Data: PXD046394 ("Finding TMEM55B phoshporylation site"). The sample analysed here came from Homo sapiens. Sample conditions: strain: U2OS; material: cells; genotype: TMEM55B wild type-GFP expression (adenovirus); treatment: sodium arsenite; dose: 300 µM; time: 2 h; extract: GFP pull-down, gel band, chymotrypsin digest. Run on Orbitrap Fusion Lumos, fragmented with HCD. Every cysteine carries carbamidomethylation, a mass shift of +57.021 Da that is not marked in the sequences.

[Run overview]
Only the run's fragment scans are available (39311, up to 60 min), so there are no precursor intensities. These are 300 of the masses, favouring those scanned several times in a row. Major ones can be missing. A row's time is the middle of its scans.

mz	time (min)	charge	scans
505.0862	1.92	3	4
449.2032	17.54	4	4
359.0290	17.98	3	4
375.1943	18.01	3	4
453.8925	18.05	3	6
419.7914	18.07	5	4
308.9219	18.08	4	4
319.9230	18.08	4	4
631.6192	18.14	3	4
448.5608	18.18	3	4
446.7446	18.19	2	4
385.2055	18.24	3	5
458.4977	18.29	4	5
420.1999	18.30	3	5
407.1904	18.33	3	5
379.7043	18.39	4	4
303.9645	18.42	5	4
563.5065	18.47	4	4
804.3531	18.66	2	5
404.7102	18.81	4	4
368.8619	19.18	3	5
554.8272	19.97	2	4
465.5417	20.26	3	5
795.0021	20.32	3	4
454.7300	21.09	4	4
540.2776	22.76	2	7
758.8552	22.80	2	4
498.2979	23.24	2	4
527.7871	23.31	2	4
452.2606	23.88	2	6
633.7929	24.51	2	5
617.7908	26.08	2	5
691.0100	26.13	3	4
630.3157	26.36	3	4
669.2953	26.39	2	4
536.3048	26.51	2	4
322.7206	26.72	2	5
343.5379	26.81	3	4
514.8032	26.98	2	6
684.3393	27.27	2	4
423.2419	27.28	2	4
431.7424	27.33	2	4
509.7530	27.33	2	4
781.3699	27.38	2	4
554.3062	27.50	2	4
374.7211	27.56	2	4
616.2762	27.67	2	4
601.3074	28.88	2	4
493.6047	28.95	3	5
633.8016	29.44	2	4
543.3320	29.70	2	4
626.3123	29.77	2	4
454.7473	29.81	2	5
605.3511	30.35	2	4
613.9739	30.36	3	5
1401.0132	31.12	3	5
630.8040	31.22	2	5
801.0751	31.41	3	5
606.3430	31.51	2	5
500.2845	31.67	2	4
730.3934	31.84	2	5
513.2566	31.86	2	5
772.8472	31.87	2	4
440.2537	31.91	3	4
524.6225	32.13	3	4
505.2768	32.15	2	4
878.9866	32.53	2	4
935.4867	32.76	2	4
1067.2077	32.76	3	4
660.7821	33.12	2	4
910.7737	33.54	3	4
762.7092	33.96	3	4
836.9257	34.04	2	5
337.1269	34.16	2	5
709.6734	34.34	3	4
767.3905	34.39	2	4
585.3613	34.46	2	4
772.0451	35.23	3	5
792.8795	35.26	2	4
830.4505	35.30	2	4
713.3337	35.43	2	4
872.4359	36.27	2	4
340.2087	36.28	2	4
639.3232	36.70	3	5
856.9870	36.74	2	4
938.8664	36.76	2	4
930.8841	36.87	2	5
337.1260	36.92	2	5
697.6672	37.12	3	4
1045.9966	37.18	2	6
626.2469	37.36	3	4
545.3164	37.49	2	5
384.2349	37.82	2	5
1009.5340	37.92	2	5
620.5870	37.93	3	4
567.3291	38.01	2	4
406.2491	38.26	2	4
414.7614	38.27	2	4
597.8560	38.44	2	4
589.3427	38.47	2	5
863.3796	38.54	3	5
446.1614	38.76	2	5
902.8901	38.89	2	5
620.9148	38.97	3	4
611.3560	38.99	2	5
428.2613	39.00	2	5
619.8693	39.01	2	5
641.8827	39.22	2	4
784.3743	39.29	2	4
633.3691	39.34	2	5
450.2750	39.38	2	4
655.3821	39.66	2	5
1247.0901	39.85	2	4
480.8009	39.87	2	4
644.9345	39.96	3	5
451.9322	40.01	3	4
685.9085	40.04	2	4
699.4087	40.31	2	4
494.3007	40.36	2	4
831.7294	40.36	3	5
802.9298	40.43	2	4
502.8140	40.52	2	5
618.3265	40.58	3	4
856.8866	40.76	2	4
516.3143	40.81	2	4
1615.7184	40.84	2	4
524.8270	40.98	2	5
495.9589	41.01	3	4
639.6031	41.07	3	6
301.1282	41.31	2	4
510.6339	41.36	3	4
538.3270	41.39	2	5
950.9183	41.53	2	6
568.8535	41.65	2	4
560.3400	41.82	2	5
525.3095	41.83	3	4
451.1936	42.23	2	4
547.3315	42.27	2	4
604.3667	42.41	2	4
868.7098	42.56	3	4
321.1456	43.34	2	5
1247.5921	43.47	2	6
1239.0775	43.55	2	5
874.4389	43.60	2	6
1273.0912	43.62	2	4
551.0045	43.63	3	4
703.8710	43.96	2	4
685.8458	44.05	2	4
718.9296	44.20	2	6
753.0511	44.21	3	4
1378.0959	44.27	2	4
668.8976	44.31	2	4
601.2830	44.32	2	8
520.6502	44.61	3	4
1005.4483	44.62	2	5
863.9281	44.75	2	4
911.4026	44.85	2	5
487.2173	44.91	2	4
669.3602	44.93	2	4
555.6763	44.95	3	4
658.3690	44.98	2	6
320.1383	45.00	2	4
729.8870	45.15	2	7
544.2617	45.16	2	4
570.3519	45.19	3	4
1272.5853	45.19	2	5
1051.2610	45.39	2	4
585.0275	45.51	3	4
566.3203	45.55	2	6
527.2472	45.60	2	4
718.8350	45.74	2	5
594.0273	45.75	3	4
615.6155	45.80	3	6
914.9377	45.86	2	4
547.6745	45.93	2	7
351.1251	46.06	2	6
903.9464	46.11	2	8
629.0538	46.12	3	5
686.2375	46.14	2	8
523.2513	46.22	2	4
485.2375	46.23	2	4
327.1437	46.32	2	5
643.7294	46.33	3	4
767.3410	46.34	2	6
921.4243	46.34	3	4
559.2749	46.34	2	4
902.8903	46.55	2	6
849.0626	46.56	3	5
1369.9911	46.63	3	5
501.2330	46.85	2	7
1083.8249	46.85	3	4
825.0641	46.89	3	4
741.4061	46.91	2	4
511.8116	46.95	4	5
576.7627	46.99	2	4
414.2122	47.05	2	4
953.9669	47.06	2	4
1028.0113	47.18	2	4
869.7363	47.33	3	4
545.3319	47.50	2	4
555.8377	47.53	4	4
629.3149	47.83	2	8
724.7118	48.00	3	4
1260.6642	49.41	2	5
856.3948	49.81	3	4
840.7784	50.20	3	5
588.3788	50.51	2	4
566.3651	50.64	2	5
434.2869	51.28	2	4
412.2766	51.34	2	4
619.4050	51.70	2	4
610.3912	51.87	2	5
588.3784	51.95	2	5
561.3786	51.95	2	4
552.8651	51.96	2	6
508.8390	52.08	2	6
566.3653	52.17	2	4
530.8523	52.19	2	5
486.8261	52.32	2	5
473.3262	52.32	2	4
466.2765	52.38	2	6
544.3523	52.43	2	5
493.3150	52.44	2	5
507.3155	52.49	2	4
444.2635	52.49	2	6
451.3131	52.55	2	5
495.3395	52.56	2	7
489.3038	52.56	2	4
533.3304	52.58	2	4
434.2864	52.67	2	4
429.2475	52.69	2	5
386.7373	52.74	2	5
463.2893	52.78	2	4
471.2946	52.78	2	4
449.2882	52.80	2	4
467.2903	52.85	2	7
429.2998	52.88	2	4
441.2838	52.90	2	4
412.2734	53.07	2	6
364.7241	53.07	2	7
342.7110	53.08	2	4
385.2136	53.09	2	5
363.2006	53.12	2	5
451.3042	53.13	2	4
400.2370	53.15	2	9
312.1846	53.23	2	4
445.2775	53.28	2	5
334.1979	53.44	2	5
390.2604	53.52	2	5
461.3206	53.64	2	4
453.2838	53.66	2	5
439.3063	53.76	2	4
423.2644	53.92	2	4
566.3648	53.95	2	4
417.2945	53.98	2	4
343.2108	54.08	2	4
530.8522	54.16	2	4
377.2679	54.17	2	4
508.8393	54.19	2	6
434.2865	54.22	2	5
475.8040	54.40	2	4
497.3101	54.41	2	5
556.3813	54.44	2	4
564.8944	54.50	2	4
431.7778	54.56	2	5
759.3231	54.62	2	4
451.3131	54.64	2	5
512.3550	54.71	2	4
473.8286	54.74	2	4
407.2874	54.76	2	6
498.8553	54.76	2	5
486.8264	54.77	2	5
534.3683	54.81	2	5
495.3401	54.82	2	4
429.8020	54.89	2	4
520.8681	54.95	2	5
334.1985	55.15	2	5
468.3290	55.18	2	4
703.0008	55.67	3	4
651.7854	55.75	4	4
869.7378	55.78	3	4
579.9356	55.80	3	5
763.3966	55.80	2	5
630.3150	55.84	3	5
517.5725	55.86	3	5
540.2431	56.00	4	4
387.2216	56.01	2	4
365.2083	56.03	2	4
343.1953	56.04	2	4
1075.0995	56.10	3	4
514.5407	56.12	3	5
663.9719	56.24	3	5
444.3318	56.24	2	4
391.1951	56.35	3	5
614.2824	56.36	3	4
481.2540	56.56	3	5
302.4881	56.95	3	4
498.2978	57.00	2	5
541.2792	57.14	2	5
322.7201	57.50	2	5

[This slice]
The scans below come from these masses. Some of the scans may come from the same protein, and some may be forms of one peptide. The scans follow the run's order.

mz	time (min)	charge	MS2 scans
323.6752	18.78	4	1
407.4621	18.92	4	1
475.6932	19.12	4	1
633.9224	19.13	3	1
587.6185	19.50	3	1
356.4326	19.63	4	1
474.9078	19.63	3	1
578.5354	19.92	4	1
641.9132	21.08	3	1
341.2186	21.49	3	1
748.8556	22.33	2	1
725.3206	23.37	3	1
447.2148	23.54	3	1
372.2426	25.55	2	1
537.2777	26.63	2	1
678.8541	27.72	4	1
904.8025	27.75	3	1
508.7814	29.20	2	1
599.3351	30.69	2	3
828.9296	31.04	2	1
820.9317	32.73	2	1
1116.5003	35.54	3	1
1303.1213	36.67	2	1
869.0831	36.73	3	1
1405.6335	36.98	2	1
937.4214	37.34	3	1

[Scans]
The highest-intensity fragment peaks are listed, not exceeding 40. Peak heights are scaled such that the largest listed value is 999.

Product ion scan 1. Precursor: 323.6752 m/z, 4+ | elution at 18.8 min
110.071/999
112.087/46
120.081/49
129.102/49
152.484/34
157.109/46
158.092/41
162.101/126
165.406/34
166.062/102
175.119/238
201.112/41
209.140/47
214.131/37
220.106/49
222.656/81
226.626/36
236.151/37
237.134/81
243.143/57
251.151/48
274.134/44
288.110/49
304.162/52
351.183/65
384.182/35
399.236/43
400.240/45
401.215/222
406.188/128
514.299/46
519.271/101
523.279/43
What each peak is: immonium H 110.071, y_1 175.119, y_3 406.188, y_4 519.271, b_3 351.183, int. LH 251.151, y_1-H2O 157.109, immonium R-NH3 112.087, b_5 523.279, y_1-NH3 158.092, b_2 214.131, b_4 2+ 226.626
Leading candidate: RGHTALHLACR (99%)

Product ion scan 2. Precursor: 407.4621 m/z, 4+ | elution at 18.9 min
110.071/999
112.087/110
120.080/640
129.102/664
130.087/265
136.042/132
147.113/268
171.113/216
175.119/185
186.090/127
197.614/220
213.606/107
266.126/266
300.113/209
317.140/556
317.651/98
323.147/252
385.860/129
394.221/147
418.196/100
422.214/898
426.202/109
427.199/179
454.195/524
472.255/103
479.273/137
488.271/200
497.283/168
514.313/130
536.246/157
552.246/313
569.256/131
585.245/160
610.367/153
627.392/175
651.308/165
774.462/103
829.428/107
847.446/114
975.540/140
What each peak is: immonium H 110.071, y_1-H2O 129.102, immonium F 120.080, b_2 317.140, b_3 454.195, y_1 147.113, y_1-NH3 130.087, b_2-NH3 300.113, y_9 2+ 488.271, b_8 2+ 427.199, y_5 627.392, y_4-NH3 497.283, y_5-NH3 610.367, y_9 975.540, y_9-H2O 2+ 479.273, y_4 514.313, immonium R-NH3 112.087, a_3 426.202, y_6 774.462, b_5-H2O 2+ 317.651
Leading candidate: CRHPTGGSFIRPNK (99%)

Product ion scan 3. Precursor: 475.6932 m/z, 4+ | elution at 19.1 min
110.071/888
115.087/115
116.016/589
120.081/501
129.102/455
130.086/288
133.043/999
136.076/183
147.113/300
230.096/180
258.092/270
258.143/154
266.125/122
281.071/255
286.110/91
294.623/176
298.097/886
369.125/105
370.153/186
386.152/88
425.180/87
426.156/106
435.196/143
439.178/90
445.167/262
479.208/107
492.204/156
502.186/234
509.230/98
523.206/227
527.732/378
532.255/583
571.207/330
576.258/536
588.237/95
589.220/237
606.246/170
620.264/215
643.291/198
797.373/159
What each peak is: a_1 133.043, immonium H 110.071, b_2 298.097, y_4 532.255, y_9 2+ 576.258, immonium F 120.081, y_1-H2O 129.102, y_8 2+ 527.732, b_5-H2O 571.207, y_1 147.113, y_1-NH3 130.086, int. CP 258.092, b_3 445.167, b_5 589.220, b_4 502.186, int. PCHQ 523.206, int. PPCHQ 620.264, y_5-NH3 643.291, int. CP-CO 230.096, y_6 797.373, int. PPCH 492.204, y_2-NH3 258.143, int. HQ 266.125, y_7 2+ 479.208, int. CHQ 426.156, b_5-H2O 2+ 286.110, int. QPC 386.152
Leading candidate: CHFGSCPPCHQPCQK (99%)

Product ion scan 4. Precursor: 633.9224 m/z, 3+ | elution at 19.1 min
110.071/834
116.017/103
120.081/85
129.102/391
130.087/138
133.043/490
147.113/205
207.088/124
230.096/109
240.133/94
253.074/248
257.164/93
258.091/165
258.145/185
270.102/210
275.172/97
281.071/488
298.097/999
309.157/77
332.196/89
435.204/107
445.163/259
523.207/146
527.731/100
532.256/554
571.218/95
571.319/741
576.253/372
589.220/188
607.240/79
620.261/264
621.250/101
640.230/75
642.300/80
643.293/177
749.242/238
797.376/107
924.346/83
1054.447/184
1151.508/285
Same neutral mass as scan 3, at another charge and at about the same time. Shared peaks include scan 3's b_2, b_3, b_5, y_1, y_4, y_6, y_8 2+ and y_9 2+.
What each peak is: b_2 298.097, immonium H 110.071, y_4 532.256, a_1 133.043, y_1-H2O 129.102, y_9 2+ 576.253, y_9 1151.508, int. PPCHQ 620.261, b_3 445.163, b_6 749.242, a_2 270.102, y_1 147.113, b_5 589.220, y_2-NH3 258.145, y_8 1054.447, y_5-NH3 643.293, int. CP 258.091, int. PCHQ 523.207, y_1-NH3 130.087, int. CP-CO 230.096, y_6 797.376, y_3 435.204, y_8 2+ 527.731, y_2 275.172, b_5-H2O 571.218, immonium F 120.081
Leading candidate: CHFGSCPPCHQPCQK (99%)

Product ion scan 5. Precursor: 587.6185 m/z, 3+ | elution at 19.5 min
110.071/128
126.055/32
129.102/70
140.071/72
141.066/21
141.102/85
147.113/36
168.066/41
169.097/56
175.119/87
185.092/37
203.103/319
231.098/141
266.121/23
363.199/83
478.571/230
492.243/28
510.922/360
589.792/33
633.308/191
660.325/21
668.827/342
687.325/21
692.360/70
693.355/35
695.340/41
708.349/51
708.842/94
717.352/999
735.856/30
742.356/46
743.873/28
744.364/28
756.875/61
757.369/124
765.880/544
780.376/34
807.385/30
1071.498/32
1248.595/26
What each peak is: y_13 2+ 717.352, y_14 2+ 765.880, y_14 3+ 510.922, y_12 2+ 668.827, a_2 203.103, y_13 3+ 478.571, y_11 2+ 633.308, b_2 231.098, y_14-NH3 2+ 757.369, y_13-NH3 2+ 708.842, y_1 175.119, int. PA-CO 141.102, y_3 363.199, y_6 692.360, y_14-H2O 2+ 756.875, int. PA 169.097, y_13-H2O 2+ 708.349, y_10 2+ 589.792, y_7 807.385, y_4 492.243
Leading candidate: TEPPASTNRDTVESTR (99%)

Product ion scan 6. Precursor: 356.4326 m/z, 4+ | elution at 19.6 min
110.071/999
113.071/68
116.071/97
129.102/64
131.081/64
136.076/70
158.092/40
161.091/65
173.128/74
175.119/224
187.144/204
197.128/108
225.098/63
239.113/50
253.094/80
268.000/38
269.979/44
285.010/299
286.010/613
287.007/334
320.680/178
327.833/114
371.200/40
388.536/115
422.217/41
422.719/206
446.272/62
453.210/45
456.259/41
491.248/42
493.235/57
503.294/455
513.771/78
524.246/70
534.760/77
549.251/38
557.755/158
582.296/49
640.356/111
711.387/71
What each peak is: immonium H 110.071, y_5 503.294, y_1 175.119, y_6 2+ 320.680, y_11 3+ 388.536, y_6 640.356, int. HD 253.094, y_10 2+ 513.771, y_7 711.387, a_2 131.081, int. HD-CO 225.098, y_4 446.272, int. TH 239.113, y_11 2+ 582.296, int. HDSL 453.210, y_12 3+ 422.217, y_9 2+ 456.259, y_1-NH3 158.092
Leading candidate: ASTHDSLAHGASLR (99%)

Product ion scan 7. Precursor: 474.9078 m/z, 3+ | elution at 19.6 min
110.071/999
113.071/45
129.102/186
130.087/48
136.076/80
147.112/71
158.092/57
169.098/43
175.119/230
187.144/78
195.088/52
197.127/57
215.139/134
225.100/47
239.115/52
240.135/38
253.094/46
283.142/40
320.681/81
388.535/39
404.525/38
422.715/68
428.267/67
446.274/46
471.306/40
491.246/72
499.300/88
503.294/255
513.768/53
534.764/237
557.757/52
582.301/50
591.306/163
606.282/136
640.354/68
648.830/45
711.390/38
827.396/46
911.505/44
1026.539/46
The same neutral mass as scan 6, at another charge and at about the same time. Recurring here: scan 6's y_4, y_5, y_6, y_6 2+, y_7, y_10 2+, y_11 2+ and y_11 3+.
What each peak is: immonium H 110.071, y_5 503.294, y_1 175.119, y_6 2+ 320.681, y_6 640.354, y_4-H2O 428.267, y_1-NH3 158.092, y_10 2+ 513.768, int. TH 239.115, int. HG 195.088, y_11 2+ 582.301, int. HD-CO 225.100, y_10 1026.539, y_4 446.274, int. HD 253.094, y_9 911.505, y_11 3+ 388.535, y_7 711.390
Leading candidate: ASTHDSLAHGASLR (99%)

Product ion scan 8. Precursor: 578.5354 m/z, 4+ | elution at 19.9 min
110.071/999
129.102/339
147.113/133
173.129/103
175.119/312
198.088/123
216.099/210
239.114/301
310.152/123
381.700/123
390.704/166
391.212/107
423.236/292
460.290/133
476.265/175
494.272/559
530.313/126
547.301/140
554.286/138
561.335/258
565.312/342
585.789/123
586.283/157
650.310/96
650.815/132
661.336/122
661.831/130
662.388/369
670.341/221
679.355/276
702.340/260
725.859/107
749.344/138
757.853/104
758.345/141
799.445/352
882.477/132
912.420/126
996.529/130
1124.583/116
What each peak is: immonium H 110.071, b_5 494.272, y_6 662.388, y_7 799.445, b_6 565.312, y_1 175.119, b_2 239.114, b_4 423.236, b_7 679.355, y_12 2+ 702.340, y_5 561.335, y_12-CH4SO 2+ 670.341, int. NT 216.099, b_5-H2O 476.265, b_8 2+ 390.704, y_10-NH3 2+ 586.283, b_6-H2O 547.301, y_4 460.290, y_8-CH4SO 882.477, y_11-NH3 2+ 13C 650.815, y_9-CH4SO 996.529, int. NT-H2O 198.088, b_3 310.152, b_8-H2O 2+ 381.700, y_10-H2O 2+ 585.789, b_7-H2O 661.336, y_10-CH4SO 1124.583, y_13-NH3 2+ 757.853, y_11-NH3 2+ 650.310
Leading candidate: HTALAANTQSQQNM[Oxidation]HTTTLAR (99%)

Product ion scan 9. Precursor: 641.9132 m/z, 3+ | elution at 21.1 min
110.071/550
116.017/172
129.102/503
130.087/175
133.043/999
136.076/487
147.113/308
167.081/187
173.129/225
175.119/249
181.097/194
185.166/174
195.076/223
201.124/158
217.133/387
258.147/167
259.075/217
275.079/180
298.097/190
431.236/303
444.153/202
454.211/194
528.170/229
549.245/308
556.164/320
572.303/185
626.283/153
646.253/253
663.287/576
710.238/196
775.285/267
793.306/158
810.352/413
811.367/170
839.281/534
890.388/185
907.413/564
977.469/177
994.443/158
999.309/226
What each peak is: immonium C(cam) 133.043, y_5 663.287, y_7 907.413, immonium H 110.071, b_7-H2O 839.281, y_1-H2O 129.102, y_6 810.352, b_4-H2O 556.164, y_1 147.113, y_4 549.245, y_5-NH3 646.253, b_8-H2O 999.309, b_2-H2O 259.075, int. PGEC 444.153, b_6-H2O 710.238, y_7 2+ 454.211, int. CH 298.097, y_7-NH3 890.388, int. NC 275.079, y_1-NH3 130.087, y_2-NH3 258.147
Leading candidate: EM[Oxidation]CHPGECPFNCNQK (90%)

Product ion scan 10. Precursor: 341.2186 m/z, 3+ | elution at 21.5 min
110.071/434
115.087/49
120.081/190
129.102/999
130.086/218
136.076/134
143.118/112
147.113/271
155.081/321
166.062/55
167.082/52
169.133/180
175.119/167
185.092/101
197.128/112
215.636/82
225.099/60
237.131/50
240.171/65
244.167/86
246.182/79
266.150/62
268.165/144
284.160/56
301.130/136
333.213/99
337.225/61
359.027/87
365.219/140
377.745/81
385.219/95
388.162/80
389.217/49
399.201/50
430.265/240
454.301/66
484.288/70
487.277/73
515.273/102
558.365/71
What each peak is: y_1-H2O 129.102, b_2 155.081, y_1 147.113, y_4 430.265, y_1-NH3 130.086, b_3 268.165, b_4 365.219, y_3 333.213, y_4 2+ 215.636, y_7 2+ 377.745, y_2 246.182, y_5 558.365, a_3 240.171, int. PSV-H2O 266.150, a_4 337.225, int. PSV 284.160
Leading candidate: PGIPVKPSVK (99%)

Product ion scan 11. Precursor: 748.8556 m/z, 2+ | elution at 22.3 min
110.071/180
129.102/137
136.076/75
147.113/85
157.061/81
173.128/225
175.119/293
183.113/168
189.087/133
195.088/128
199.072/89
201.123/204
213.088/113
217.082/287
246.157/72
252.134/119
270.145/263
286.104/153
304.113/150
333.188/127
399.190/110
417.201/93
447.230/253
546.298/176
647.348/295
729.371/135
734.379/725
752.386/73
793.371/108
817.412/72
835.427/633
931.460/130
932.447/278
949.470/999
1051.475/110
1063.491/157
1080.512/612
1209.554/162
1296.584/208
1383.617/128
What each peak is: y_9 949.470, y_7 734.379, y_8 835.427, y_10 1080.512, y_6 647.348, y_1 175.119, int. SE 217.082, y_9-NH3 932.447, b_3-H2O 270.145, y_4 447.230, a_2 173.128, y_12 1296.584, b_2 201.123, y_5 546.298, b_2-H2O 183.113, y_11 1209.554, y_10-NH3 1063.491, int. SSE-H2O 286.104, int. SSE 304.113, int. TS 189.087, y_9-H2O 931.460, y_13 1383.617, y_3 333.188, b_4-H2O 399.190, b_4 417.201, int. SE-H2O 199.072, y_2 246.157, y_8-H2O 817.412
Leading candidate: LSSEMNTSTVNSAR (99%)

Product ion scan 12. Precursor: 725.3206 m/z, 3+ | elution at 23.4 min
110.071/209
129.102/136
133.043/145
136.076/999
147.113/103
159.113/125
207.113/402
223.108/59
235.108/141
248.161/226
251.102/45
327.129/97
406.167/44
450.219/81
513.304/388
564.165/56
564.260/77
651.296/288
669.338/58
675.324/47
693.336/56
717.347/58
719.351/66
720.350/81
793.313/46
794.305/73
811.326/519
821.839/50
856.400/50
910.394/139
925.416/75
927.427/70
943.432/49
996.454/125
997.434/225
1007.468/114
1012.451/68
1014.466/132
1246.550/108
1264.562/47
What each peak is: immonium Y 136.076, y_7 811.326, a_2 207.113, y_6 651.296, y_2 248.161, y_9 997.434, immonium H 110.071, immonium C(cam) 133.043, b_2 235.108, y_8 910.394, y_1-H2O 129.102, b_11 1014.466, b_11-H2O 996.454, b_13-H2O 1246.550, y_1 147.113, y_4 450.219, y_5 564.260, y_7-NH3 794.305, b_10 927.427, int. YS-CO 223.108, b_6 669.338, y_16 2+ 821.839, b_13 1264.562, y_7-H2O 793.313, int. YS 251.102, y_7 2+ 406.167
Leading candidate: AYSPLHGGSGSYSVCSNSDTK (99%)

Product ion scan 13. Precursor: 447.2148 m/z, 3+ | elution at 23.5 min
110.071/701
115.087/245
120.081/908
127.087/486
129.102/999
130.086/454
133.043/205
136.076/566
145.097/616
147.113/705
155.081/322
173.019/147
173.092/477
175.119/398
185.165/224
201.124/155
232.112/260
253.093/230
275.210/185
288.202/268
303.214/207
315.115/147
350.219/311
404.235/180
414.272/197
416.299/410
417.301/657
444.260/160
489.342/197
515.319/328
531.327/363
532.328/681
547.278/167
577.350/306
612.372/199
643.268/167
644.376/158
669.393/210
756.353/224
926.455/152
What each peak is: y_1-H2O 129.102, y_1 147.113, immonium H 110.071, a_2 127.087, y_1-NH3 130.086, b_2 155.081, y_6 756.353, immonium C(cam) 133.043, y_5 643.268, y_8 926.455, b_3 315.115
Leading candidate: GPCVAVLEDHDK (99%)

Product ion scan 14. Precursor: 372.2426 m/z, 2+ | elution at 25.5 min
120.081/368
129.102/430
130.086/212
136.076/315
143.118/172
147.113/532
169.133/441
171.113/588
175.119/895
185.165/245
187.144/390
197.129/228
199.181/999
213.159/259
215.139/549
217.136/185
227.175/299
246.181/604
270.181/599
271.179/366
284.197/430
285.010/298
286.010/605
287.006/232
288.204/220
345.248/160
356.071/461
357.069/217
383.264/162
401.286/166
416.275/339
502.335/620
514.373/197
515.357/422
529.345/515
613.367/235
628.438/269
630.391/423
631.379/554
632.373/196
What each peak is: y_1 175.119, b_3 270.181, y_6 630.391, y_2-NH3 271.179, b_2 213.159, a_2 185.165, y_6-NH3 613.367, y_2 288.204
Leading candidate: LVGVSLR (70%)

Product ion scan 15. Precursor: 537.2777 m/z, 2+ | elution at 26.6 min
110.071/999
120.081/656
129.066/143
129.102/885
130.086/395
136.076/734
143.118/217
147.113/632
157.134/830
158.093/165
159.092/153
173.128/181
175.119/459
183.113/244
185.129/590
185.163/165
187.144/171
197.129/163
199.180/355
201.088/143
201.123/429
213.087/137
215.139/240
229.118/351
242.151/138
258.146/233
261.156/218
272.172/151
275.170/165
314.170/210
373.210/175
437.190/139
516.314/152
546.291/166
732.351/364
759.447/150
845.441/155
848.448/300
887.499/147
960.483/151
What each peak is: y_1-H2O 129.102, y_1 147.113, a_2 201.123, y_1-NH3 130.086, y_7 732.351, b_2 229.118, y_2 261.156, y_5 546.291, y_8 845.441
Leading candidate: LDLGEGDLNK (99%)

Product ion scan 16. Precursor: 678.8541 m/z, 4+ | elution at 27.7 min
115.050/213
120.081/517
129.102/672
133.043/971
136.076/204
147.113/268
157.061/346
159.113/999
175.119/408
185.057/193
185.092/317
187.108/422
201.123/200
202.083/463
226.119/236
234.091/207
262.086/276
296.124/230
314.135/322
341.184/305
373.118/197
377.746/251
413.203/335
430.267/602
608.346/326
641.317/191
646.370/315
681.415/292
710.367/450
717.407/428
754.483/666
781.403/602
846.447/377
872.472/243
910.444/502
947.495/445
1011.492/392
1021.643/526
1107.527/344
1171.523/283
Relative to scan 10, this peptide measures about 1690.75 Da heavier. Recurring here: scan 10's y_1, y_4 and y_7 2+.
What each peak is: immonium C(cam) 133.043, y_1-H2O 129.102, y_7 754.483, y_4 430.267, y_10 1021.643, immonium F 120.081, b_2 202.083, int. PSEV 413.203, int. PDKPGI 608.346, int. PSE 314.135, int. PDK 341.184, y_13 2+ 681.415, y_1 147.113, y_7 2+ 377.746, int. PSE-H2O 296.124, int. CPD 373.118, b_2-NH3 185.057, int. PSEVVE 641.317
Leading candidate: SNPSEVVEFTTCPDKPGIPVKPSVK (90%)

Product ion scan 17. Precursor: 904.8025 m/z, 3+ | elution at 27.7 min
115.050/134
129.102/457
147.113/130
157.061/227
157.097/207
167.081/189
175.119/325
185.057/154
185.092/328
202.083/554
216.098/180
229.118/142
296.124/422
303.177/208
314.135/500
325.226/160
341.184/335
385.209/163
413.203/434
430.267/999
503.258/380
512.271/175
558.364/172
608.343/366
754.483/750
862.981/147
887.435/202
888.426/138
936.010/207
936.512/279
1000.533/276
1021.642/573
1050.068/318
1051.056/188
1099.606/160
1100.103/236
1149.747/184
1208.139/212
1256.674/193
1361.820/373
Same neutral mass as scan 16, at another charge and at about the same time. Shared peaks include scan 16's b_2, y_1, y_4, y_7 and y_10.
What each peak is: y_4 430.267, y_7 754.483, y_10 1021.642, b_2 202.083, int. PSE 314.135, y_1-H2O 129.102, int. PSEV 413.203, int. PSE-H2O 296.124, y_13 1361.820, int. PDKPGI 608.343, int. PDK 341.184, int. PS 185.092, y_19 2+ 1050.068, y_17 2+ 13C 936.512, y_18 2+ 1000.533, y_20 2+ 13C 1100.103, int. PS-CO 157.097, y_17 2+ 936.010, int. PS-H2O 167.081, y_11 1149.747, int. PSEVV 512.271, y_5 558.364, y_20 2+ 1099.606, int. PVK 325.226, b_2-NH3 185.057, int. EV 229.118, y_1 147.113
Leading candidate: SNPSEVVEFTTCPDKPGIPVKPSVK (99%)

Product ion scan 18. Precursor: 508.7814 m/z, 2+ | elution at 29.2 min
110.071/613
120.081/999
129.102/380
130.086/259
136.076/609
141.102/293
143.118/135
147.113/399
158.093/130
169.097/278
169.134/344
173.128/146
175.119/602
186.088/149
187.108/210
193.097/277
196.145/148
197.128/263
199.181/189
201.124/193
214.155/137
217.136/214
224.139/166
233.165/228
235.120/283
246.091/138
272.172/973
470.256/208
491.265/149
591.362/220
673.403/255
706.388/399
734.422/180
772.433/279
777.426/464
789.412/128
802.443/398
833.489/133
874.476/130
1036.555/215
What each peak is: y_1 175.119, y_6 772.433, a_2 217.136, y_1-NH3 158.093
Leading candidate: LMNLLQER (90%)
Another precursor seems to contribute: GSPADFVGLR (2+, m/z 509.77): y_5 591.362, y_6 706.388, y_7 777.426, y_8 874.476

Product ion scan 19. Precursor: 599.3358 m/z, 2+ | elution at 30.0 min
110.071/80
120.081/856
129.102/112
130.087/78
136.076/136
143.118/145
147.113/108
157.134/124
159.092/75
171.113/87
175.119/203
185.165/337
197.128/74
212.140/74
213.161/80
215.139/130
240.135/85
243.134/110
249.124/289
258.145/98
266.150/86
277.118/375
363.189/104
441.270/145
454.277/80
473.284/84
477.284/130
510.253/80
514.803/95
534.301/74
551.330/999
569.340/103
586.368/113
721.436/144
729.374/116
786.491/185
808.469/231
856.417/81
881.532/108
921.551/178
What each peak is: y_5-H2O 551.330, y_1 175.119, a_2 215.139, y_6 729.374, b_2 243.134, y_5 569.340, y_4-H2O 454.277
Leading candidate: ELLICPPVTR (80%)

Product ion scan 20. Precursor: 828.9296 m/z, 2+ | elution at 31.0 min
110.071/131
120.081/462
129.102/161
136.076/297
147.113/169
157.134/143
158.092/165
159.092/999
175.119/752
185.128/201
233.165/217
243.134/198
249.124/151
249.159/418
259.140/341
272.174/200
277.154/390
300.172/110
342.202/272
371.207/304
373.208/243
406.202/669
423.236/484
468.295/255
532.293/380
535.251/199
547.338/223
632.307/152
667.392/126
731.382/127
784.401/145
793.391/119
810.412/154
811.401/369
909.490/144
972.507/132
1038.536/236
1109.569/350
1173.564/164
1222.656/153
What each peak is: immonium W 159.092, y_1 175.119, y_4 532.293, y_10-CH4SO 1109.569, b_3 371.207, y_4-CH4SO 468.295, y_9-CH4SO 1038.536, b_2 185.128, y_1-NH3 158.092, y_10 1173.564, y_11-CH4SO 1222.656, y_13-H2O 2+ 784.401, y_8-CH4SO 909.490, a_2 157.134, y_6 731.382, y_6-CH4SO 667.392
Leading candidate: ALWLAENQAQPM[Oxidation]LR (90%)

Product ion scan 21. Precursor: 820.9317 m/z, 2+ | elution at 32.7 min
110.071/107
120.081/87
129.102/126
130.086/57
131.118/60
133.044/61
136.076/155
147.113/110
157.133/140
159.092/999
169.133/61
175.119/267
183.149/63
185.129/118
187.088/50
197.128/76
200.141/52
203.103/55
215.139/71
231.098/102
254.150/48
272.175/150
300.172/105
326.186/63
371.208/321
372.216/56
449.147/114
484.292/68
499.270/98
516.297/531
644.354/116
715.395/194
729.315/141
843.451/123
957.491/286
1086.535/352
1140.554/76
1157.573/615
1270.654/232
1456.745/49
Compared with scan 20, this peptide measures about 16.00 Da lighter. Recurring here: scan 20's b_2, b_3 and y_1. Moved by the same mass: that scan's y_4 to 516.297, y_6 to 715.395, y_10 to 1157.573.
What each peak is: immonium W 159.092, y_10 1157.573, y_4 516.297, y_9 1086.535, b_3 371.208, y_8 957.491, y_1 175.119, y_11 1270.654, y_6 715.395, int. LW-CO 272.175, a_2 157.133, y_7 843.451, b_2 185.129, y_5 644.354, int. LW 300.172, y_4-NH3 499.270, y_10-NH3 1140.554, b_4 484.292, y_12 1456.745
Leading candidate: ALWLAENQAQPMLR (99%)

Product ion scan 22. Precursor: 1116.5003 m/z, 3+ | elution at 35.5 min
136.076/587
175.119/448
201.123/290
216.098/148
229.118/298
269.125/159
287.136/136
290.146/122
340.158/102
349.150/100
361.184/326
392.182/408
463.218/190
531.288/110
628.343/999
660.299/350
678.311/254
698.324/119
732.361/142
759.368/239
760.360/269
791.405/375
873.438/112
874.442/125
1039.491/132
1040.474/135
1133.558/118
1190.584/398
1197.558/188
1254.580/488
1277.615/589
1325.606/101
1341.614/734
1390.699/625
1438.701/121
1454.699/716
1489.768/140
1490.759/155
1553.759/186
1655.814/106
What each peak is: immonium Y 136.076, y_1 175.119, y_13 1553.759, y_2 290.146, y_5 531.288
Leading candidate: WRPSDDYLVVGCSDGSVYVWQMDTGALDR (60%)
Another precursor seems to contribute: DLYANTVLSGGTTM[Oxidation]YPGIADR (2+, m/z 1116.03): b_2 229.118, y_3 361.184, b_3 392.182, b_4 463.218, y_6 628.343, b_6 678.311, y_7 791.405, y_9 1039.491, y_11 1197.558, y_12 1254.580, y_13 1341.614, y_14 1454.699

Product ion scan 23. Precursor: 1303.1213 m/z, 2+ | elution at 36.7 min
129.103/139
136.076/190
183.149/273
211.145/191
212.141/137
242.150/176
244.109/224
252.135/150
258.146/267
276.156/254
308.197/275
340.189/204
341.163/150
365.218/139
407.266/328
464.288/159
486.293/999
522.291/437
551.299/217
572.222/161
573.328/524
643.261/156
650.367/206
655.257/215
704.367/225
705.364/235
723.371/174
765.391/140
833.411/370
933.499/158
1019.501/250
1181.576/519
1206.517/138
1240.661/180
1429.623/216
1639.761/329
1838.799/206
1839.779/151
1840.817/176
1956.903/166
What each peak is: y_4 486.293, y_5 573.328, y_22 2+ 1181.576, int. PPLVD 522.291, y_7 833.411, y_14 1639.761, int. PPLV 407.266, int. PPL 308.197, int. PL-CO 183.149, y_2-H2O 258.146, y_2 276.156, y_9 1019.501, y_6 704.367, b_2 244.109, b_5 551.299, y_12 1429.623, b_6 650.367, int. PIE 340.189, int. PL 211.145, immonium Y 136.076, y_17 1840.817, int. GPP 252.135, b_3 341.163, b_7 765.391, int. GPPL 365.218, y_1-H2O 129.103
Leading candidate: WGPPLVDGGSPISCYSVEMSPIEK (99%)

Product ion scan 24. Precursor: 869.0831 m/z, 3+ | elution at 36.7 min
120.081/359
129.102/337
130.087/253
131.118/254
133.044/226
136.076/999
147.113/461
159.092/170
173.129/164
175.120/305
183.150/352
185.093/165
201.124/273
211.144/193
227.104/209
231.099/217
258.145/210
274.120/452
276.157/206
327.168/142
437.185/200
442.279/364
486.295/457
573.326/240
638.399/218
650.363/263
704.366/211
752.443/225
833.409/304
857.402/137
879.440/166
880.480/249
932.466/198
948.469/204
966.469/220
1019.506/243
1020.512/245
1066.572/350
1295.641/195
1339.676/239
Same neutral mass as scan 23, at another charge and at about the same time. Shared peaks include scan 23's b_6, y_2, y_4, y_5, y_6, y_7 and y_9.
What each peak is: immonium Y 136.076, y_1 147.113, y_4 486.295, int. PL-CO 183.150, y_1-H2O 129.102, y_7 833.409, int. IS 201.124, b_6 650.363, y_1-NH3 130.087, y_9 13C 1020.512, y_9 1019.506, y_5 573.326, immonium C(cam) 133.044, b_10 966.469, y_6 704.366, y_2-H2O 258.145, y_2 276.157, b_10-H2O 948.469, y_8 932.466, int. PL 211.144, immonium W 159.092, b_9 879.440, int. SP 185.093, int. IS-CO 173.129
Leading candidate: WGPPLVDGGSPISCYSVEMSPIEK (90%)

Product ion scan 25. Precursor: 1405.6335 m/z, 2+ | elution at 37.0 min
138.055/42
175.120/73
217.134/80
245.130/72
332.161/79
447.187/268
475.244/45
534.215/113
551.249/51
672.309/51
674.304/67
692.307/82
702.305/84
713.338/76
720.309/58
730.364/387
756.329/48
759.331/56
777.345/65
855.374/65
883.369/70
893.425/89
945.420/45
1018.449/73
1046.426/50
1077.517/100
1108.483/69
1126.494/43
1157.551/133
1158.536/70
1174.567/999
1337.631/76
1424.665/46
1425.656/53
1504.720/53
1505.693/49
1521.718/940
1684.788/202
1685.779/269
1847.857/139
What each peak is: y_10 1174.567, y_13 1521.718, y_6 730.364, y_14 13C 1685.779, int. PFSD 447.187, y_14 1684.788, y_15 1847.857, y_10-NH3 1157.551, y_9 1077.517, y_7 893.425, int. PF-CO 217.134, int. PFS 332.161, y_6-NH3 713.338, y_11 1337.631, y_1 175.120, int. PF 245.130, b_10-H2O 1108.483, b_8 777.345, b_8-H2O 759.331, b_7-H2O 672.309, y_12 1424.665, y_3 475.244, b_9-H2O 945.420, b_10 1126.494
Leading candidate: AATPFSDSWYYPSYPPSYPGTWNR (99%)

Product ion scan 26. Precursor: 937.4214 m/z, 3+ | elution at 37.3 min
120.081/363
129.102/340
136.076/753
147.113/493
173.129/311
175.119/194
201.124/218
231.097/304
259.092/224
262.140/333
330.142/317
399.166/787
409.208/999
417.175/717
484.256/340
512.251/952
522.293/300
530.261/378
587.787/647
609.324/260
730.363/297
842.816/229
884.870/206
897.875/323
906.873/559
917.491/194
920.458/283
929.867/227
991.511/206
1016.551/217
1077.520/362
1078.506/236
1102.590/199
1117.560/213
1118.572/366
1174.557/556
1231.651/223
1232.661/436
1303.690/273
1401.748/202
The same neutral mass as scan 25, in a different charge state and at about the same time. The peaks in common include that scan's y_1, y_6, y_9 and y_10.
What each peak is: immonium Y 136.076, y_10 2+ 587.787, y_10 1174.557, immonium F 120.081, y_9 1077.520, y_6 730.363, y_1 175.119
Leading candidate: AATPFSDSWYYPSYPPSYPGTWNR (60%)

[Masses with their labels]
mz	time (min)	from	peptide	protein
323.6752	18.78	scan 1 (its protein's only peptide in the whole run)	RGHTALHLACR	NFKBIB (rests on one peptide)
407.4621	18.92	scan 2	CRHPTGGSFIRPNK	TBCE
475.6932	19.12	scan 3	CHFGSCPPCHQPCQK	NFXL1
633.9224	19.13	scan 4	CHFGSCPPCHQPCQK	NFXL1
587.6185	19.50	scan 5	TEPPASTNRDTVESTR	FNDC3A
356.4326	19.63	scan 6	ASTHDSLAHGASLR	SPATA2
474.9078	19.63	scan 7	ASTHDSLAHGASLR	SPATA2
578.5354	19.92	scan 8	HTALAANTQSQQNM[Oxidation]HTTTLAR	WDR7
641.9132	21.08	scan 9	EM[Oxidation]CHPGECPFNCNQK	NFXL1
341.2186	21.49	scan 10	PGIPVKPSVK	FNDC3A
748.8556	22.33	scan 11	LSSEMNTSTVNSAR	LMNB1
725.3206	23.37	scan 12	AYSPLHGGSGSYSVCSNSDTK	SARAF
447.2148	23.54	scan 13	GPCVAVLEDHDK	MEAK7
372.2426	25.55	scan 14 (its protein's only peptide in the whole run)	LVGVSLR (uncertain)	TYRO3, if the peptide is right (rests on one peptide)
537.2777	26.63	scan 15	LDLGEGDLNK	TTI1
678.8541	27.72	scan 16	SNPSEVVEFTTCPDKPGIPVKPSVK	FNDC3A
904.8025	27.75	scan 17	SNPSEVVEFTTCPDKPGIPVKPSVK	FNDC3A
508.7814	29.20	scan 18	LMNLLQER	SPECC1
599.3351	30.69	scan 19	ELLICPPVTR (uncertain)	WDR7, if the peptide is right
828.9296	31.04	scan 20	ALWLAENQAQPM[Oxidation]LR	SCRIB
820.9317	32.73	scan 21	ALWLAENQAQPMLR	SCRIB
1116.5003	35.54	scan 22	WRPSDDYLVVGCSDGSVYVWQMDTGALDR (uncertain)	WDR7, if the peptide is right
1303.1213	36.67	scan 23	WGPPLVDGGSPISCYSVEMSPIEK	FNDC3A
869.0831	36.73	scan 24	WGPPLVDGGSPISCYSVEMSPIEK	FNDC3A
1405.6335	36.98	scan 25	AATPFSDSWYYPSYPPSYPGTWNR	SARAF
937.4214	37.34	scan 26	AATPFSDSWYYPSYPPSYPGTWNR (uncertain)	SARAF, if the peptide is right

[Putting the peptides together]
- Scans 3, 4 and 9: 2 peptides of NF-X1-type zinc finger protein NFXL1 (NFXL1, Q6ZNB6). These scans cover residues 570-584 and 781-795 of its 911 residues.
- Scans 5, 10, 16, 17, 23 and 24: 4 peptides of Fibronectin type-III domain-containing protein 3A (FNDC3A, Q9Y2H6). These scans cover residues 549-573, 683-706 and 1148-1163 of its 1198 residues.
- Scans 12 and 25: 2 peptides of Store-operated calcium entry-associated regulatory factor (SARAF, Q96BY9). These scans cover residues 282-326 of its 339 residues. Scan 26 may belong here too.